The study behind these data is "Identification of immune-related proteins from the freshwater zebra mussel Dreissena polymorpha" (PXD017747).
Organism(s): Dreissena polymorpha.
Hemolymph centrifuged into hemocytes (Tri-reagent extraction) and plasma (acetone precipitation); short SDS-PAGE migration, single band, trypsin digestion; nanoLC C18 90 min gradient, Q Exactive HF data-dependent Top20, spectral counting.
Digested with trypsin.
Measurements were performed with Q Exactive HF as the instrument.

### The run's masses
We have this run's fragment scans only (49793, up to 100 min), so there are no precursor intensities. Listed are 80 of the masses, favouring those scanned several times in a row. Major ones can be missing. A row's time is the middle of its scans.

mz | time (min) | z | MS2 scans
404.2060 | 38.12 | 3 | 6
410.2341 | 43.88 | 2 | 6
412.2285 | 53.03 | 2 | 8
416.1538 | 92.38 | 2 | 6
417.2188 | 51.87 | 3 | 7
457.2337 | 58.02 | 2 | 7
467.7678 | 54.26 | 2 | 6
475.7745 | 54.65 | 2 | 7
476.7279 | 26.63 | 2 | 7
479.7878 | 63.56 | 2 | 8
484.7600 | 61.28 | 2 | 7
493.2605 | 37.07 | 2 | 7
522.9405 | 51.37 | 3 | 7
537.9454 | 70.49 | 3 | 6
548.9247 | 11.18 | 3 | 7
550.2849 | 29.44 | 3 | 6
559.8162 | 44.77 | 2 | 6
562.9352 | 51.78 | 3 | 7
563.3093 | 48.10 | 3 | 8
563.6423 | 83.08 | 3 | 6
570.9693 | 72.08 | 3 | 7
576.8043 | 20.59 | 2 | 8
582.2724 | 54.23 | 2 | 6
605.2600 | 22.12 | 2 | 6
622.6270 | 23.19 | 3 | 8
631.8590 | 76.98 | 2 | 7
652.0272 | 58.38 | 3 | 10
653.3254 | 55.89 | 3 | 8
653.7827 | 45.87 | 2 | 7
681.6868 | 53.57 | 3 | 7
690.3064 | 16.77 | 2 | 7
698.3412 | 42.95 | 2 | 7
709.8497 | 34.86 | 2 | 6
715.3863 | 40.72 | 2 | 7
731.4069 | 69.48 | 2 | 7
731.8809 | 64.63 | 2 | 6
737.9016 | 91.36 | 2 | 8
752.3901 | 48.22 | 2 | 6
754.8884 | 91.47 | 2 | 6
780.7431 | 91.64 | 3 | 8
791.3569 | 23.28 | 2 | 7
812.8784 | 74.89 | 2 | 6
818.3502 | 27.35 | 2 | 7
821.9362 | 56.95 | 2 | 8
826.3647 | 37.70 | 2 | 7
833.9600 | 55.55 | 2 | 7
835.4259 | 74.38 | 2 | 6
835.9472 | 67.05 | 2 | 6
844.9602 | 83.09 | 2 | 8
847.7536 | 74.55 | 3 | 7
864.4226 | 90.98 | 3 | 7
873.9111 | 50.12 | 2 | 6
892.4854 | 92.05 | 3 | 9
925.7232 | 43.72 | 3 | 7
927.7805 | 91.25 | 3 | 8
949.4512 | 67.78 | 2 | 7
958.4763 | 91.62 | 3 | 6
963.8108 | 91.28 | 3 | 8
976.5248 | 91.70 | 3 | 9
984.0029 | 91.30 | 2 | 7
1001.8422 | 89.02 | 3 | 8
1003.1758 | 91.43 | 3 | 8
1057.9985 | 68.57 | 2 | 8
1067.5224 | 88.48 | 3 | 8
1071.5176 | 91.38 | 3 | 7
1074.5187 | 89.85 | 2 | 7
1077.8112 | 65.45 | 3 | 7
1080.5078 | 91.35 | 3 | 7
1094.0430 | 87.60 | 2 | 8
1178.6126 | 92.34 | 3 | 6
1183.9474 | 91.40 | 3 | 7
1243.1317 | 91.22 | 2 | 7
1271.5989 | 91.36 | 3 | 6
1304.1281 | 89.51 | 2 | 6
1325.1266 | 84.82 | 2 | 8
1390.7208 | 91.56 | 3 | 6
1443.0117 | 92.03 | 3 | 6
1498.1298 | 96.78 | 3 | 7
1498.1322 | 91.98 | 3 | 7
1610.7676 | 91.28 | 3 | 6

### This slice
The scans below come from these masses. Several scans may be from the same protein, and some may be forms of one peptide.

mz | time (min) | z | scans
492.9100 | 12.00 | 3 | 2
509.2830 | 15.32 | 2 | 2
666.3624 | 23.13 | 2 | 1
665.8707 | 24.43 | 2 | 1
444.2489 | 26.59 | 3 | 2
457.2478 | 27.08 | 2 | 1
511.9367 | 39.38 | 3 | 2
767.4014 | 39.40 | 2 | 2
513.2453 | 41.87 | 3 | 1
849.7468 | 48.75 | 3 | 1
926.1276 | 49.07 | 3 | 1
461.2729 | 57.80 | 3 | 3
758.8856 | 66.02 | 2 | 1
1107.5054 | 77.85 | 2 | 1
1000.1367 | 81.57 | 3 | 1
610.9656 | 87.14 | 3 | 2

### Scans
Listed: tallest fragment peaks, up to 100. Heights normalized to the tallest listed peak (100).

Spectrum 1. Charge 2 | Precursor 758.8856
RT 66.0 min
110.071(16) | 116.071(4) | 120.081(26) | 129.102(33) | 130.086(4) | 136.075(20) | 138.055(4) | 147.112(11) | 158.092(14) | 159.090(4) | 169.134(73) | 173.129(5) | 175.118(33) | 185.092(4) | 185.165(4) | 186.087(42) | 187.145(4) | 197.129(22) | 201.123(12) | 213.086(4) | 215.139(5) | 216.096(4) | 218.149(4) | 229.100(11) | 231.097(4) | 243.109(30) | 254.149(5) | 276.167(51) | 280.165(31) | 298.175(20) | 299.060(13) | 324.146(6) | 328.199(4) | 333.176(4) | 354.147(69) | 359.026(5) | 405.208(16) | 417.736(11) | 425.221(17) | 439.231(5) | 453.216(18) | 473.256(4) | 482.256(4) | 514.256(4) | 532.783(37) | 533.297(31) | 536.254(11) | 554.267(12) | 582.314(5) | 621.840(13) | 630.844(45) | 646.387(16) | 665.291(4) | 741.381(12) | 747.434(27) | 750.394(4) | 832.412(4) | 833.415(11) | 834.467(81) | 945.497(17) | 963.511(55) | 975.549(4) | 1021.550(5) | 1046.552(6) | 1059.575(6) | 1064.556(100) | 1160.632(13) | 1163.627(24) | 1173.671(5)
Suggested sequence: C(+39.99)LPVTESTLKETR
How sure: moderate
Source protein: Uncharacterized protein (DPMN_145644, A0A9D4J1D9), if the peptide is right
Marked peaks:
* 158.092 = y1-NH3
* 169.134 = int. PV-CO
* 173.129 = int. VT-CO
* 175.118 = y1
* 187.145 = int. TL-CO
* 197.129 = int. PV
* 201.123 = int. VT
* 213.086 = int. TE-H2O
* 215.139 = int. TL
* 229.100 = a2
* 231.097 = int. TE
* 276.167 = y2
* 280.165 = int. PVT-H2O
* 298.175 = int. PVT
* 354.147 = b3
* 405.208 = y3
* 417.736 = y7++
* 425.221 = a4
* 453.216 = b4
* 473.256 = y8-H2O++
* 482.256 = y8++
* 532.783 = y9++
* 533.297 = y4
* 536.254 = b5-H2O
* 554.267 = b5
* 582.314 = y10++
* 621.840 = y11-H2O++
* 630.844 = y11++
* 646.387 = y5
* 665.291 = b6-H2O
* 747.434 = y6
* 834.467 = y7
* 945.497 = y8-H2O
* 963.511 = y8
* 1046.552 = y9-H2O
* 1064.556 = y9
* 1163.627 = y10

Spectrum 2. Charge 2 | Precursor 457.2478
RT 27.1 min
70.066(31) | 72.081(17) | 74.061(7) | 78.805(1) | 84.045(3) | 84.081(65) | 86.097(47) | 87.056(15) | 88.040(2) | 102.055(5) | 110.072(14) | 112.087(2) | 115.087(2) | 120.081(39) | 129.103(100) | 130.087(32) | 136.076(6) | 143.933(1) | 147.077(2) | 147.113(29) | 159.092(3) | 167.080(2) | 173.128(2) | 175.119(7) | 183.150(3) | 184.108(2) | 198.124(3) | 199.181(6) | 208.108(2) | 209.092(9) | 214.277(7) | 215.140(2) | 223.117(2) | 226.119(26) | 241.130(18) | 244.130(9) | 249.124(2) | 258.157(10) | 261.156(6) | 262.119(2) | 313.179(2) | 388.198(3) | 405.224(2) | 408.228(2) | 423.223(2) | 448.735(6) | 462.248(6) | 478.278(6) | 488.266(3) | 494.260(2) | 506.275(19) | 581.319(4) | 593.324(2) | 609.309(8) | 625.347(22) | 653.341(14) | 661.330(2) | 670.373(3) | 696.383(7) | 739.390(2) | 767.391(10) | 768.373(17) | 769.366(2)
Suggested sequence: TRFTFNK
How sure: very strong
Source protein: Uncharacterized protein (DPMN_145644, A0A9D4J1D9)
Marked peaks:
* 74.061 = a1
* 84.081 = immonium K-NH3
* 87.056 = immonium N
* 112.087 = immonium R-NH3
* 120.081 = immonium F
* 129.103 = y1-H2O
* 130.087 = y1-NH3
* 147.113 = y1
* 241.130 = b2-NH3
* 244.130 = y2-NH3
* 258.157 = b2
* 261.156 = y2
* 388.198 = b3-NH3
* 405.224 = b3
* 408.228 = y3
* 448.735 = precursor-NH3++
* 478.278 = a4
* 488.266 = b4-H2O
* 506.275 = b4
* 625.347 = a5
* 653.341 = b5
* 739.390 = a6
* 767.391 = b6

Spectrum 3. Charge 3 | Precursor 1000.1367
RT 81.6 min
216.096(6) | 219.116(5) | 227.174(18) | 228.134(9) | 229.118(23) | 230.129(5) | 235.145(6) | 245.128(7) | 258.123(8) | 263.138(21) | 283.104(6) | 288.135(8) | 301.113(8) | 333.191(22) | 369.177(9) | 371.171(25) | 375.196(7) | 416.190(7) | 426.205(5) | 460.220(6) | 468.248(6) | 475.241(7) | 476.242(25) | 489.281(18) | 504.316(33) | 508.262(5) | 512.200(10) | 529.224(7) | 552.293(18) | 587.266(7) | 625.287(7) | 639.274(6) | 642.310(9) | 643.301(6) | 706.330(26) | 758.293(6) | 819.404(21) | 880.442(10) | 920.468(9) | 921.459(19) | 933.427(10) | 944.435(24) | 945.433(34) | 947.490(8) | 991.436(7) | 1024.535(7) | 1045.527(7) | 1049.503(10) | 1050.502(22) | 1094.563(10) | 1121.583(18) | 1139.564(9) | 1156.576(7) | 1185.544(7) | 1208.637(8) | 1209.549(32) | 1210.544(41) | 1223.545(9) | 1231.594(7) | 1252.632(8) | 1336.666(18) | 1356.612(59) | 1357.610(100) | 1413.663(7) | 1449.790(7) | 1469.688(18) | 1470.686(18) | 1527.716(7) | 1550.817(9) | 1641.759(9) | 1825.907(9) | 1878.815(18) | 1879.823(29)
Suggested sequence: TTWAYGDNTYGSMTIEIFKQSN(+0.98)GVWK
How sure: strong
Other candidates: TTWAYGDNTYGSMTIEIFKQ(+0.98)SNGVWK (very weak)
Source protein: Uncharacterized protein (DPMN_145644, A0A9D4J1D9)
Marked peaks (first sequence):
* 333.191 = y2
* 371.171 = b3-H2O
* 460.220 = b4
* 489.281 = y4
* 819.404 = y7
* 947.490 = y8
* 1045.527 = y18++
* 1094.563 = y9
* 1336.666 = y11
* 1449.790 = y12
* 1550.817 = y13
* 1825.907 = y16

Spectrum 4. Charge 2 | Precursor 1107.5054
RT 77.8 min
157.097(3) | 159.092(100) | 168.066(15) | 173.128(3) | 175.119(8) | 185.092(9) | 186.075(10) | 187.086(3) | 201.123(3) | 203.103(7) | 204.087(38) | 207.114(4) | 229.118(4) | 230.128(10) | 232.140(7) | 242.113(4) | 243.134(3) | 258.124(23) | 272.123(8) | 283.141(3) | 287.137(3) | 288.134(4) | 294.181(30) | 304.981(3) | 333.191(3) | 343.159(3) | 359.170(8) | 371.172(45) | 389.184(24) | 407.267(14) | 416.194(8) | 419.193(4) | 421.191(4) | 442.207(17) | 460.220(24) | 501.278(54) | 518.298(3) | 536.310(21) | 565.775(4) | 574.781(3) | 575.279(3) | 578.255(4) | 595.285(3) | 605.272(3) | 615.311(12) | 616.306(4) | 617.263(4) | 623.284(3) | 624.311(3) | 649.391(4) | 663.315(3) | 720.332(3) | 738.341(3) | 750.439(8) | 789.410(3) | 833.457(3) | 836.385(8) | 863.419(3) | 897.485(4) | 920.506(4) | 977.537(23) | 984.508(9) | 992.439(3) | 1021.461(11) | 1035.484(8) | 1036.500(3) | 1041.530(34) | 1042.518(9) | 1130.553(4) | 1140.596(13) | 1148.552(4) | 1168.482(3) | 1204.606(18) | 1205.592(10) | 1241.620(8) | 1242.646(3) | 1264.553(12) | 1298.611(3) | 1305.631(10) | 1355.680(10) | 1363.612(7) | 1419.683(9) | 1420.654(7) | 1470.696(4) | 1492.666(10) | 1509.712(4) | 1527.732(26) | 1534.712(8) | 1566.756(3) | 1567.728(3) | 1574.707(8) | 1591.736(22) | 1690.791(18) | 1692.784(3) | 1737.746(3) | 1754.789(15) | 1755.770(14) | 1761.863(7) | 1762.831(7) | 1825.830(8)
Suggested sequence: TTWAYGDNTYGSM(+15.99)TIEIFK
How sure: very strong
Source protein: Uncharacterized protein (DPMN_145644, A0A9D4J1D9)
Marked peaks:
* 159.092 = immonium W
* 185.092 = b2-H2O
* 203.103 = b2
* 230.128 = int. WA-CO
* 243.134 = int. IE
* 258.124 = int. WA
* 288.134 = int. TW
* 294.181 = y2
* 359.170 = int. TWA
* 371.172 = b3-H2O
* 389.184 = b3
* 407.267 = y3
* 421.191 = int. WAY
* 442.207 = b4-H2O
* 460.220 = b4
* 518.298 = y4-H2O
* 536.310 = y4
* 595.285 = a5
* 605.272 = b5-H2O
* 623.284 = b5
* 649.391 = y5
* 750.439 = y6
* 897.485 = y7
* 920.506 = y8-CH4SO
* 977.537 = y9-CH4SO
* 984.508 = y8
* 1041.530 = y9
* 1140.596 = y10-CH4SO
* 1204.606 = y10
* 1305.631 = y11
* 1355.680 = y12-CH4SO
* 1419.683 = y12
* 1527.732 = y14-CH4SO
* 1534.712 = y13
* 1574.707 = y14-NH3
* 1591.736 = y14
* 1690.791 = y15-CH4SO
* 1737.746 = y15-NH3
* 1754.789 = y15
* 1825.830 = y16

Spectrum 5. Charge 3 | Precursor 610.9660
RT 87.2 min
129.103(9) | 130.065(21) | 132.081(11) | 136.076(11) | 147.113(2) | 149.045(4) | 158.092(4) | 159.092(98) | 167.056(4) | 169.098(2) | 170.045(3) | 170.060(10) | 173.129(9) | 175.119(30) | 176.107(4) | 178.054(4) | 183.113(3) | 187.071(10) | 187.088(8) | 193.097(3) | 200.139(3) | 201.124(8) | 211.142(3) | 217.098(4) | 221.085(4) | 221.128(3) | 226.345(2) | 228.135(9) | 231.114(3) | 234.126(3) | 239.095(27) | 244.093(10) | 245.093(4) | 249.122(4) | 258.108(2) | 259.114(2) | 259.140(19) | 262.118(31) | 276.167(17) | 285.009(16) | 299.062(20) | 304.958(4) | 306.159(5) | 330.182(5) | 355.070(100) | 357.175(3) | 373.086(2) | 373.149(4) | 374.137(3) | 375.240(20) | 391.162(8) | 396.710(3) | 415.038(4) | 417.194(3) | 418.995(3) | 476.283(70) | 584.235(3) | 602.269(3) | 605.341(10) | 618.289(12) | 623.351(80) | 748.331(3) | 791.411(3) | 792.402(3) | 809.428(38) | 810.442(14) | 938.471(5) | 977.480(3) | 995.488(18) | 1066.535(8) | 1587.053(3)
Suggested sequence: FNINEFAGEWFTVTR
How sure: very strong
Source protein: Uncharacterized protein (DPMN_145644, A0A9D4J1D9)
Marked peaks:
* 158.092 = y1-NH3
* 159.092 = immonium W
* 173.129 = int. TV-CO
* 175.119 = y1
* 183.113 = int. TV-H2O
* 187.071 = int. GE
* 200.139 = int. NI-CO
* 201.124 = int. TV
* 221.128 = int. FT-CO
* 228.135 = int. NI
* 231.114 = int. FT-H2O
* 234.126 = a2
* 244.093 = int. NE
* 245.093 = b2-NH3
* 249.122 = int. FT
* 258.108 = int. AGE
* 259.140 = y2-NH3
* 262.118 = b2
* 276.167 = y2
* 357.175 = int. INE
* 373.149 = int. GEW
* 391.162 = int. NEF
* 396.710 = y6-NH3++
* 476.283 = y4
* 605.341 = y5-H2O
* 618.289 = b5
* 623.351 = y5
* 748.331 = b6-NH3
* 792.402 = y6-NH3
* 809.428 = y6
* 938.471 = y7
* 977.480 = y8-H2O
* 995.488 = y8
* 1066.535 = y9

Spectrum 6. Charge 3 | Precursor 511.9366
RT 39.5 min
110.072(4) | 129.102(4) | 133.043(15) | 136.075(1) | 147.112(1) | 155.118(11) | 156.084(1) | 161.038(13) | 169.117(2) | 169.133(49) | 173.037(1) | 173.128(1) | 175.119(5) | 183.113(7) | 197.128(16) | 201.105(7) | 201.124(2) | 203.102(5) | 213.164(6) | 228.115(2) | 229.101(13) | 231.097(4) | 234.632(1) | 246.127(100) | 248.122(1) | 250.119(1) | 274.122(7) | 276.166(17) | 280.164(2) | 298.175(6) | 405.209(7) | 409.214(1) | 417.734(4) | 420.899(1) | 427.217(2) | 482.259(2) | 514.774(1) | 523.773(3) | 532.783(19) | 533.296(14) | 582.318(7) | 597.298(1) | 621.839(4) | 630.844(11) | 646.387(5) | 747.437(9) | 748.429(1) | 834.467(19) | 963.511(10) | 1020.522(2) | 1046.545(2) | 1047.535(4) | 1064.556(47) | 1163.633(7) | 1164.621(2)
Suggested sequence: C(+57.02)LPVTESTLKETR
How sure: very strong
Source protein: Uncharacterized protein (DPMN_145644, A0A9D4J1D9)
Marked peaks:
* 133.043 = a1
* 169.133 = int. PV-CO
* 173.128 = int. VT-CO
* 175.119 = y1
* 183.113 = int. VT-H2O
* 197.128 = int. PV
* 201.124 = int. VT
* 203.102 = int. TE-CO
* 231.097 = int. TE
* 246.127 = a2
* 274.122 = b2
* 276.166 = y2
* 280.164 = int. PVT-H2O
* 298.175 = int. PVT
* 405.209 = y3
* 417.734 = y7++
* 420.899 = y11+++
* 427.217 = int. PVTE
* 482.259 = y8++
* 523.773 = y9-H2O++
* 532.783 = y9++
* 582.318 = y10++
* 621.839 = y11-H2O++
* 630.844 = y11++
* 646.387 = y5
* 747.437 = y6
* 834.467 = y7
* 963.511 = y8
* 1046.545 = y9-H2O
* 1047.535 = y9-NH3
* 1064.556 = y9
* 1163.633 = y10

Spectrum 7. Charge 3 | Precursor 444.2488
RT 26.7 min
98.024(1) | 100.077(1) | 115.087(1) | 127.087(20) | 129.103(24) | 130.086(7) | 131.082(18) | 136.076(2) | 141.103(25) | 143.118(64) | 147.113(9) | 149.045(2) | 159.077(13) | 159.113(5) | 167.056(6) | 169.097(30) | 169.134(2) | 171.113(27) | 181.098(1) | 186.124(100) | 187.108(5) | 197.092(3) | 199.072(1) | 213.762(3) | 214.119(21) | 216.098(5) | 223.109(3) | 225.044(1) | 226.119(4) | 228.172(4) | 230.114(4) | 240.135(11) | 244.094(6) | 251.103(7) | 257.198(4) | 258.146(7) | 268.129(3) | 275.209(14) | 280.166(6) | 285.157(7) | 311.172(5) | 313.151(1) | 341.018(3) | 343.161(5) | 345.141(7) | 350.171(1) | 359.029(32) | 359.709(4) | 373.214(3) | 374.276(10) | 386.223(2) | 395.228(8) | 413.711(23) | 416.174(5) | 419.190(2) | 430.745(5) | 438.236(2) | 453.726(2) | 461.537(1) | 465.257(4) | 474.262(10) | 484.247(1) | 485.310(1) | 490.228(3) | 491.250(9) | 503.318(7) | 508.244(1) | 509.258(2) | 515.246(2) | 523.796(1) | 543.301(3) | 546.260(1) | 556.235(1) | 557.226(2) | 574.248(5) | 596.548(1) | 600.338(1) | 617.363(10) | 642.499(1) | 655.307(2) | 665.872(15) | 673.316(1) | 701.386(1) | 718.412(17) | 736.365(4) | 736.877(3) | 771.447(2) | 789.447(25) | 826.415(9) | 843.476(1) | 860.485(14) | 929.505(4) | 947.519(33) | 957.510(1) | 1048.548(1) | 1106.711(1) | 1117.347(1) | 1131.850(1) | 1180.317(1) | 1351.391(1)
Suggested sequence: NVAVSAATNEVKK
How sure: very strong
Source protein: Uncharacterized protein (DPMN_145644, A0A9D4J1D9)
Marked peaks:
* 129.103 = y1-H2O
* 130.086 = y1-NH3
* 131.082 = int. SA-CO
* 143.118 = int. VA-CO
* 147.113 = y1
* 159.077 = int. SA
* 159.113 = int. VS-CO
* 169.097 = int. VS-H2O
* 171.113 = int. VA
* 186.124 = a2
* 187.108 = int. VS
* 197.092 = b2-NH3
* 214.119 = b2
* 216.098 = int. TN
* 228.172 = int. VK
* 230.114 = int. SAA
* 240.135 = int. AVS-H2O
* 244.094 = int. NE
* 257.198 = y2-H2O
* 258.146 = int. AVS
* 268.129 = b3-NH3
* 275.209 = y2
* 285.157 = b3
* 343.161 = int. NEV
* 345.141 = int. TNE
* 359.709 = y6++
* 373.214 = y11+++
* 374.276 = y3
* 386.223 = y7-H2O++
* 395.228 = y7++
* 430.745 = y8++
* 465.257 = y9-H2O++
* 474.262 = y9++
* 485.310 = y4-H2O
* 503.318 = y4
* 523.796 = y10++
* 600.338 = y5-NH3
* 617.363 = y5
* 665.872 = precursor++
* 701.386 = y6-NH3
* 718.412 = y6
* 789.447 = y7
* 860.485 = y8
* 929.505 = y9-H2O
* 947.519 = y9

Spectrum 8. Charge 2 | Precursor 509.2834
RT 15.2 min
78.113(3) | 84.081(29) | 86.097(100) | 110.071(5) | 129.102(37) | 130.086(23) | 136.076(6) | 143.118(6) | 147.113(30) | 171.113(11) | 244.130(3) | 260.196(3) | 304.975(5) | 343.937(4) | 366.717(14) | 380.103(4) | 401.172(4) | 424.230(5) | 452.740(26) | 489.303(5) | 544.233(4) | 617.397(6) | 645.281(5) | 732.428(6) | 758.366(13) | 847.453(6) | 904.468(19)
Suggested sequence: LGDDKQTIK
How sure: very strong
Source protein: Uncharacterized protein (DPMN_145644, A0A9D4J1D9)
Marked peaks:
* 84.081 = immonium K-NH3
* 86.097 = immonium L/I
* 129.102 = y1-H2O
* 130.086 = y1-NH3
* 143.118 = a2
* 147.113 = y1
* 171.113 = b2
* 244.130 = int. DK
* 260.196 = y2
* 366.717 = y6++
* 401.172 = b4
* 424.230 = y7++
* 452.740 = y8++
* 489.303 = y4
* 617.397 = y5
* 732.428 = y6
* 758.366 = b7
* 847.453 = y7
* 904.468 = y8

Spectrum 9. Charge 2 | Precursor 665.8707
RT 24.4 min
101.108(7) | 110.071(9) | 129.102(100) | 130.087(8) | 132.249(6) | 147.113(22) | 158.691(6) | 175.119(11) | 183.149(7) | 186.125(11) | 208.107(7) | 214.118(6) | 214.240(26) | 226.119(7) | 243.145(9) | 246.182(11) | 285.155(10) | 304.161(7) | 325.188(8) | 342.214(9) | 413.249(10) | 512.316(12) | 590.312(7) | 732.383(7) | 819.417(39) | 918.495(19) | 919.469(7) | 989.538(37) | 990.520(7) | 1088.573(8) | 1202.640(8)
Suggested sequence: KNVAVSAATNEVK
How sure: very strong
Source protein: Uncharacterized protein (DPMN_145644, A0A9D4J1D9)
Marked peaks:
* 101.108 = a1
* 129.102 = y1-H2O
* 130.087 = y1-NH3
* 147.113 = y1
* 186.125 = int. NV-CO
* 214.118 = int. NV
* 226.119 = b2-NH3
* 243.145 = b2
* 246.182 = y2
* 285.155 = int. NVA
* 325.188 = b3-NH3
* 342.214 = b3
* 413.249 = b4
* 512.316 = b5
* 590.312 = y5
* 732.383 = y7
* 819.417 = y8
* 918.495 = y9
* 989.538 = y10
* 1088.573 = y11
* 1202.640 = y12

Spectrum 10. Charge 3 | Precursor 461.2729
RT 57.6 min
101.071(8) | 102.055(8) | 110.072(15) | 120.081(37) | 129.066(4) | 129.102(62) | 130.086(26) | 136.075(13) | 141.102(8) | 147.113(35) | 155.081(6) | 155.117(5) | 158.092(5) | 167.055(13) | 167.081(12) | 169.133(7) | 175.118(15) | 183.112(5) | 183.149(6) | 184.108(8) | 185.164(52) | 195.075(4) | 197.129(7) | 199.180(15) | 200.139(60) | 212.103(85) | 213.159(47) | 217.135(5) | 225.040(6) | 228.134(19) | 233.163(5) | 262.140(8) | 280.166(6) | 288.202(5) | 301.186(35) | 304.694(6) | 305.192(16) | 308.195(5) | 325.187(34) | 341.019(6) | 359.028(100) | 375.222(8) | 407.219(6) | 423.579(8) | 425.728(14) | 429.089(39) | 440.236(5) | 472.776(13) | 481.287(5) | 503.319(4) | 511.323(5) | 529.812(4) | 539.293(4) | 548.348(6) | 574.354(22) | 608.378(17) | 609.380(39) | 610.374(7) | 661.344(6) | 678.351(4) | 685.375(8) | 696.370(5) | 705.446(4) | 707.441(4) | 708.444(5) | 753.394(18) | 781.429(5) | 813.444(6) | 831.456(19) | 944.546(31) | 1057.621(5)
Suggested sequence: IPNILEQAKLDK
How sure: very strong
Source protein: Uncharacterized protein (DPMN_145644, A0A9D4J1D9)
Marked peaks:
* 101.071 = immonium Q
* 102.055 = immonium E
* 129.102 = y1-H2O
* 130.086 = y1-NH3
* 147.113 = y1
* 183.149 = a2
* 262.140 = y2
* 325.187 = b3
* 375.222 = y3
* 423.579 = y11+++
* 472.776 = y8++
* 503.319 = y4
* 574.354 = y5
* 813.444 = y7-H2O
* 831.456 = y7
* 944.546 = y8
* 1057.621 = y9

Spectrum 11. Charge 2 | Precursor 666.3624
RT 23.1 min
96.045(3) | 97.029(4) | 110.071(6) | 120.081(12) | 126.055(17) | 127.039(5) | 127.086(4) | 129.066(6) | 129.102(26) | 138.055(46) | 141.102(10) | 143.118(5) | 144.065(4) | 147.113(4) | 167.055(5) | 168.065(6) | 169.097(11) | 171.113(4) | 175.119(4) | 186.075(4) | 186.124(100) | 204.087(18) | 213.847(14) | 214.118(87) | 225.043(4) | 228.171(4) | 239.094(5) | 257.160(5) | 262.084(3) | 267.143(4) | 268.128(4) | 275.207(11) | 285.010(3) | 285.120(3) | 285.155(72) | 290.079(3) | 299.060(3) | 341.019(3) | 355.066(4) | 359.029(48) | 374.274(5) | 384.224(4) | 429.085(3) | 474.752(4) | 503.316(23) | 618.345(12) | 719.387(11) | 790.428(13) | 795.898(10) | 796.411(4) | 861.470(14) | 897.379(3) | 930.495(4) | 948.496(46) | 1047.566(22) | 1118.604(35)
Compared with scan 7, this peptide measures about 0.99 Da heavier. Recurring here: scan 7's b2, b3, y1, y2, y3 and y4. Moved by the same mass: scan 7's y5 to 618.345, y6 to 719.387, y7 to 790.428, y8 to 861.470, y9 to 948.496.
Suggested sequence: NVAVSAATN(+0.98)EVKK
How sure: very strong
Source protein: Uncharacterized protein (DPMN_145644, A0A9D4J1D9)
Marked peaks:
* 129.102 = y1-H2O
* 143.118 = int. VA-CO
* 147.113 = y1
* 171.113 = int. VA
* 186.124 = a2
* 214.118 = b2
* 228.171 = int. VK
* 257.160 = a3
* 267.143 = b3-H2O
* 268.128 = b3-NH3
* 275.207 = y2
* 285.155 = b3
* 374.274 = y3
* 384.224 = b4
* 474.752 = y9++
* 503.316 = y4
* 618.345 = y5
* 719.387 = y6
* 790.428 = y7
* 861.470 = y8
* 930.495 = y9-H2O
* 948.496 = y9
* 1047.566 = y10
* 1118.604 = y11

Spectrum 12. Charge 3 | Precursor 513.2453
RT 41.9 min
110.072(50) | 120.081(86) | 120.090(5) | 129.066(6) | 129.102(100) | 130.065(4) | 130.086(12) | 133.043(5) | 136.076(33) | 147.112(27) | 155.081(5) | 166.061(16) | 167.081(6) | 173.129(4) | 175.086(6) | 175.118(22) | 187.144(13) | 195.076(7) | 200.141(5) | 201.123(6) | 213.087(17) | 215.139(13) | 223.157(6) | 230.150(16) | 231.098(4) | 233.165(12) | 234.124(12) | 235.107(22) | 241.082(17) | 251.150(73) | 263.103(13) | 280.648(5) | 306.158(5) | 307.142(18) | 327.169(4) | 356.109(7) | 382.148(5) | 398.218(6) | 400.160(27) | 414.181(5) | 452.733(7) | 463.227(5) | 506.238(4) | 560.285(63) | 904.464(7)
Suggested sequence: EEDFIDTKPGVC(+57.02)K
How sure: strong
Source protein: Uncharacterized protein (DPMN_145644, A0A9D4J1D9)
Marked peaks:
* 120.081 = immonium F
* 129.102 = y1-H2O
* 130.086 = y1-NH3
* 133.043 = immonium C(cam)
* 147.112 = y1
* 231.098 = a2
* 241.082 = b2-H2O
* 280.648 = y5++
* 307.142 = y2
* 356.109 = b3-H2O
* 414.181 = int. PGVC(+57.02)
* 452.733 = y8++
* 463.227 = y4
* 560.285 = y5
* 904.464 = y8

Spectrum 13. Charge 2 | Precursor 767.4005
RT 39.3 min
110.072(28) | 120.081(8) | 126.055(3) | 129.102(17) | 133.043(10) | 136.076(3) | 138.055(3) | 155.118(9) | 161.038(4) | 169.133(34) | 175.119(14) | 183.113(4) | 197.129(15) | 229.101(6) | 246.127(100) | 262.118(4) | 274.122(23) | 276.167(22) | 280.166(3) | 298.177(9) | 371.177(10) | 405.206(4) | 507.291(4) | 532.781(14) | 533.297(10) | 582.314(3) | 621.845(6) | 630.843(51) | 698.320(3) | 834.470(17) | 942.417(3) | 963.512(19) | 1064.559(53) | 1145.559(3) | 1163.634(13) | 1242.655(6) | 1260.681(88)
Same neutral mass as scan 6, in a different charge state and at about the same time. Shared peaks include scan 6's y3, y7, y8, y9, y9++, y10, y10++ and y11++.
Suggested sequence: C(+57.02)LPVTESTLKETR
How sure: very strong
Source protein: Uncharacterized protein (DPMN_145644, A0A9D4J1D9)
Marked peaks:
* 133.043 = a1
* 169.133 = int. PV-CO
* 175.119 = y1
* 197.129 = int. PV
* 246.127 = a2
* 274.122 = b2
* 276.167 = y2
* 280.166 = int. PVT-H2O
* 298.177 = int. PVT
* 371.177 = b3
* 405.206 = y3
* 532.781 = y9++
* 582.314 = y10++
* 621.845 = y11-H2O++
* 630.843 = y11++
* 834.470 = y7
* 963.512 = y8
* 1064.559 = y9
* 1163.634 = y10
* 1260.681 = y11

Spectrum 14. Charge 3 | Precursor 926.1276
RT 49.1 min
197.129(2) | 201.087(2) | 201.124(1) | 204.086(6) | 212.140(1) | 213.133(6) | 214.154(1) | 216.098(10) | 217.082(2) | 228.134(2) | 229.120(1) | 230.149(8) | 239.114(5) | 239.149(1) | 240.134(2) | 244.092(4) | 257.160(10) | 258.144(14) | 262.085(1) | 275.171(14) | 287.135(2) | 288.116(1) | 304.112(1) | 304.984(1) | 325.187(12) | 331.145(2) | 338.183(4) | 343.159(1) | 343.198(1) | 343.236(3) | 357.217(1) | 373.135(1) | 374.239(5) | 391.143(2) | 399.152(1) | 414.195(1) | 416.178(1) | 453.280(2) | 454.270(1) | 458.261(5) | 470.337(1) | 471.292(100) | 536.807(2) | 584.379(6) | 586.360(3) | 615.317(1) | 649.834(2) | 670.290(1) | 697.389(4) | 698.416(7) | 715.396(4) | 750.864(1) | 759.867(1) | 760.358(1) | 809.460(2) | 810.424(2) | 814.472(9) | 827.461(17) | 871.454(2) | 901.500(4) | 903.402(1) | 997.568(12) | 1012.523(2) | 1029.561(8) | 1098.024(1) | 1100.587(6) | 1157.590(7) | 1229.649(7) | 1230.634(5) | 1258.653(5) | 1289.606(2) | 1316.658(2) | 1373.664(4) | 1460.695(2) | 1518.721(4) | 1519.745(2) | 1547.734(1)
Suggested sequence: TKLDKEVSQAESSDTC(+57.02)AVENIPVQK
How sure: very strong
Source protein: Uncharacterized protein (DPMN_145644, A0A9D4J1D9)
Marked peaks:
* 197.129 = int. PV
* 201.087 = int. AE
* 201.124 = int. LD-CO
* 212.140 = b2-H2O
* 216.098 = int. SQ
* 217.082 = int. ES
* 228.134 = int. NI
* 229.120 = int. LD
* 230.149 = b2
* 244.092 = int. EN
* 257.160 = y2-H2O
* 258.144 = y2-NH3
* 262.085 = int. TC(+57.02)
* 275.171 = y2
* 287.135 = int. SQA
* 288.116 = int. AES
* 304.112 = int. ESS
* 325.187 = int. NIP
* 331.145 = int. C(+57.02)AV
* 343.159 = int. VEN
* 343.236 = b3
* 357.217 = y3-NH3
* 374.239 = y3
* 391.143 = int. SSDT
* 414.195 = int. AVEN
* 416.178 = int. SQAE
* 453.280 = y4-H2O
* 454.270 = y4-NH3
* 458.261 = b4
* 471.292 = y4
* 584.379 = y5
* 586.360 = b5
* 615.317 = b11++
* 649.834 = b12-H2O++
* 697.389 = b6-H2O
* 698.416 = y6
* 715.396 = b6
* 750.864 = b14-H2O++
* 759.867 = b14++
* 809.460 = y7-H2O
* 810.424 = y7-NH3
* 814.472 = b7
* 827.461 = y7
* 901.500 = b8
* 997.568 = y9
* 1012.523 = b9-NH3
* 1029.561 = b9
* 1100.587 = b10
* 1157.590 = y10
* 1229.649 = b11
* 1258.653 = y11
* 1316.658 = b12
* 1373.664 = y12
* 1460.695 = y13
* 1518.721 = b14
* 1547.734 = y14

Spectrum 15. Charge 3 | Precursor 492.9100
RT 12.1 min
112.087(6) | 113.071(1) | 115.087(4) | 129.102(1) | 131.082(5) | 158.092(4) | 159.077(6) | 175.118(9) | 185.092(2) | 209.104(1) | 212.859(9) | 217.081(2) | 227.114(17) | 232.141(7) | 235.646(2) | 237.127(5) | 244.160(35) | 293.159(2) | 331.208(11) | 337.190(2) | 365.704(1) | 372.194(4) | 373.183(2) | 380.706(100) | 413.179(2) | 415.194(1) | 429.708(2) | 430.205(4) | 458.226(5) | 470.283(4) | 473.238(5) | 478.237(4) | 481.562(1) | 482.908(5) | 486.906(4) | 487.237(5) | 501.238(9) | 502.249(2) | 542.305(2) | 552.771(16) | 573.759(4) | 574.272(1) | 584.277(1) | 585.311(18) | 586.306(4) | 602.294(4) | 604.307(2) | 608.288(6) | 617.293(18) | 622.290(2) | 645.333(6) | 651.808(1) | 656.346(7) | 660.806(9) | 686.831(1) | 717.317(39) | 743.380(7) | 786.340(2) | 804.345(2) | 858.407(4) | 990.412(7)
Suggested sequence: SREGATDSADRVGR
How sure: very strong
Source protein: Uncharacterized protein (DPMN_145644, A0A9D4J1D9)
Marked peaks:
* 112.087 = immonium R-NH3
* 131.082 = int. SA-CO
* 158.092 = y1-NH3
* 159.077 = int. SA
* 175.118 = y1
* 217.081 = int. TD
* 227.114 = b2-NH3
* 232.141 = y2
* 235.646 = y4-NH3++
* 244.160 = y4++
* 293.159 = y5-NH3++
* 331.208 = y3
* 337.190 = y6++
* 372.194 = y7-NH3++
* 373.183 = b3
* 380.706 = y7++
* 413.179 = b4-NH3
* 429.708 = y8-NH3++
* 430.205 = b4
* 470.283 = y4-NH3
* 486.906 = precursor-H2O+++
* 487.237 = precursor-NH3+++
* 501.238 = b5
* 552.771 = y11++
* 573.759 = b11++
* 584.277 = b6-H2O
* 585.311 = y5-NH3
* 602.294 = b6
* 608.288 = y12-H2O++
* 617.293 = y12++
* 651.808 = b13++
* 656.346 = y6-NH3
* 686.831 = y13-NH3++
* 717.317 = b7
* 743.380 = y7-NH3
* 786.340 = b8-H2O
* 804.345 = b8
* 858.407 = y8-NH3
* 990.412 = b10

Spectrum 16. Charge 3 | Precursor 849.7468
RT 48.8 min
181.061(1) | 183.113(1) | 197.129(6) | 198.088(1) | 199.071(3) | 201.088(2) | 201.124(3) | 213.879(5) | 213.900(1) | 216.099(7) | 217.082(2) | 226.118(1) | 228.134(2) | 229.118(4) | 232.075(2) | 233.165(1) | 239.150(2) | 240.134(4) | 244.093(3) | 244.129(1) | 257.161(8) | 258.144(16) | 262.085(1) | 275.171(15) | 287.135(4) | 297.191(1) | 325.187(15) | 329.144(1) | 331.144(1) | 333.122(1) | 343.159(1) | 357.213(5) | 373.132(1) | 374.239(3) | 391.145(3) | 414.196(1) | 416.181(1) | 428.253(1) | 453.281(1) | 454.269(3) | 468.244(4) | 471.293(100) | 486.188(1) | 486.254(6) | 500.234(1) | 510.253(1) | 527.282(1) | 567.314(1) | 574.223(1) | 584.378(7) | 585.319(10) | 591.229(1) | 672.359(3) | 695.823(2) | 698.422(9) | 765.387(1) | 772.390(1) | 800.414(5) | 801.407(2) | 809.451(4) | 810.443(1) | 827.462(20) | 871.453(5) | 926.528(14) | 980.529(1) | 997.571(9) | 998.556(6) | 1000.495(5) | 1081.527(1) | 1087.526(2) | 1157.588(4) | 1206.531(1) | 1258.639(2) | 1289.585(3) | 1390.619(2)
Compared with scan 14, the neutral mass is about 229.14 Da lighter. The peaks in common include that scan's y3, y4, y5, y6, y7, y9, y10 and y11. Shifted by that mass: that scan's b4 to 229.118 (b2 here), b5 to 357.213 (b3 here), b6 to 486.254 (b4 here), b7 to 585.319 (b5 here), b8 to 672.359 (b6 here).
Suggested sequence: LDKEVSQAESSDTC(+57.02)AVENIPVQK
How sure: very strong
Source protein: Uncharacterized protein (DPMN_145644, A0A9D4J1D9)
Marked peaks:
* 197.129 = int. PV
* 198.088 = int. SQ-H2O
* 199.071 = int. ES-H2O
* 201.088 = int. AE
* 201.124 = a2
* 216.099 = int. SQ
* 217.082 = int. ES
* 228.134 = int. NI
* 229.118 = b2
* 232.075 = int. C(+57.02)A
* 244.093 = int. EN
* 244.129 = int. DK
* 257.161 = y2-H2O
* 258.144 = y2-NH3
* 262.085 = int. TC(+57.02)
* 275.171 = y2
* 287.135 = int. SQA
* 325.187 = int. NIP
* 329.144 = int. QAE
* 331.144 = int. C(+57.02)AV
* 333.122 = int. TC(+57.02)A
* 343.159 = int. VEN
* 357.213 = b3
* 374.239 = y3
* 391.145 = int. SSDT
* 414.196 = int. AVEN
* 453.281 = y4-H2O
* 454.269 = y4-NH3
* 468.244 = b4-H2O
* 471.293 = y4
* 486.254 = b4
* 567.314 = b5-H2O
* 584.378 = y5
* 585.319 = b5
* 672.359 = b6
* 695.823 = b13++
* 698.422 = y6
* 800.414 = b7
* 809.451 = y7-H2O
* 810.443 = y7-NH3
* 827.462 = y7
* 871.453 = b8
* 926.528 = y8
* 980.529 = y9-NH3
* 997.571 = y9
* 1000.495 = b9
* 1087.526 = b10
* 1157.588 = y10
* 1258.639 = y11
* 1289.585 = b12
* 1390.619 = b13

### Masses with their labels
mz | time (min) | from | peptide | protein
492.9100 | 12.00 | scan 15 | SREGATDSADRVGR | Uncharacterized protein (A0A9D4J1D9)
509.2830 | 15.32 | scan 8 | LGDDKQTIK | Uncharacterized protein (A0A9D4J1D9)
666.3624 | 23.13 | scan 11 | NVAVSAATN(+0.98)EVKK | Uncharacterized protein (A0A9D4J1D9)
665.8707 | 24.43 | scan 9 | KNVAVSAATNEVK | Uncharacterized protein (A0A9D4J1D9)
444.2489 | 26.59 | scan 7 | NVAVSAATNEVKK | Uncharacterized protein (A0A9D4J1D9)
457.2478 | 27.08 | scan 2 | TRFTFNK | Uncharacterized protein (A0A9D4J1D9)
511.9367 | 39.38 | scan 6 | C(+57.02)LPVTESTLKETR | Uncharacterized protein (A0A9D4J1D9)
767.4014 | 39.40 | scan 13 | C(+57.02)LPVTESTLKETR | Uncharacterized protein (A0A9D4J1D9)
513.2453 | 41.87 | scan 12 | EEDFIDTKPGVC(+57.02)K | Uncharacterized protein (A0A9D4J1D9)
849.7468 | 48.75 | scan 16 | LDKEVSQAESSDTC(+57.02)AVENIPVQK | Uncharacterized protein (A0A9D4J1D9)
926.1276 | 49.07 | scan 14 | TKLDKEVSQAESSDTC(+57.02)AVENIPVQK | Uncharacterized protein (A0A9D4J1D9)
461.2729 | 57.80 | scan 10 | IPNILEQAKLDK | Uncharacterized protein (A0A9D4J1D9)
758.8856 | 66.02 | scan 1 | C(+39.99)LPVTESTLKETR (uncertain) | Uncharacterized protein (A0A9D4J1D9), if the peptide is right
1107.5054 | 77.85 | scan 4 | TTWAYGDNTYGSM(+15.99)TIEIFK | Uncharacterized protein (A0A9D4J1D9)
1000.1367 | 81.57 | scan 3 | TTWAYGDNTYGSMTIEIFKQSN(+0.98)GVWK (site uncertain) | Uncharacterized protein (A0A9D4J1D9)
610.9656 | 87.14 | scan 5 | FNINEFAGEWFTVTR | Uncharacterized protein (A0A9D4J1D9)

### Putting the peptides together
- Scans 2, 3, 4, 5, 6, 7, 8, 9, 10, 11, 12, 13, 14, 15 and 16: 13 peptides of Uncharacterized protein (DPMN_145644, A0A9D4J1D9). These scans cover residues 43-56, 70-110, 121-133, 213-262, 279-285, 295-303 and 333-346 of its 667 residues. Scan 1 may belong here too.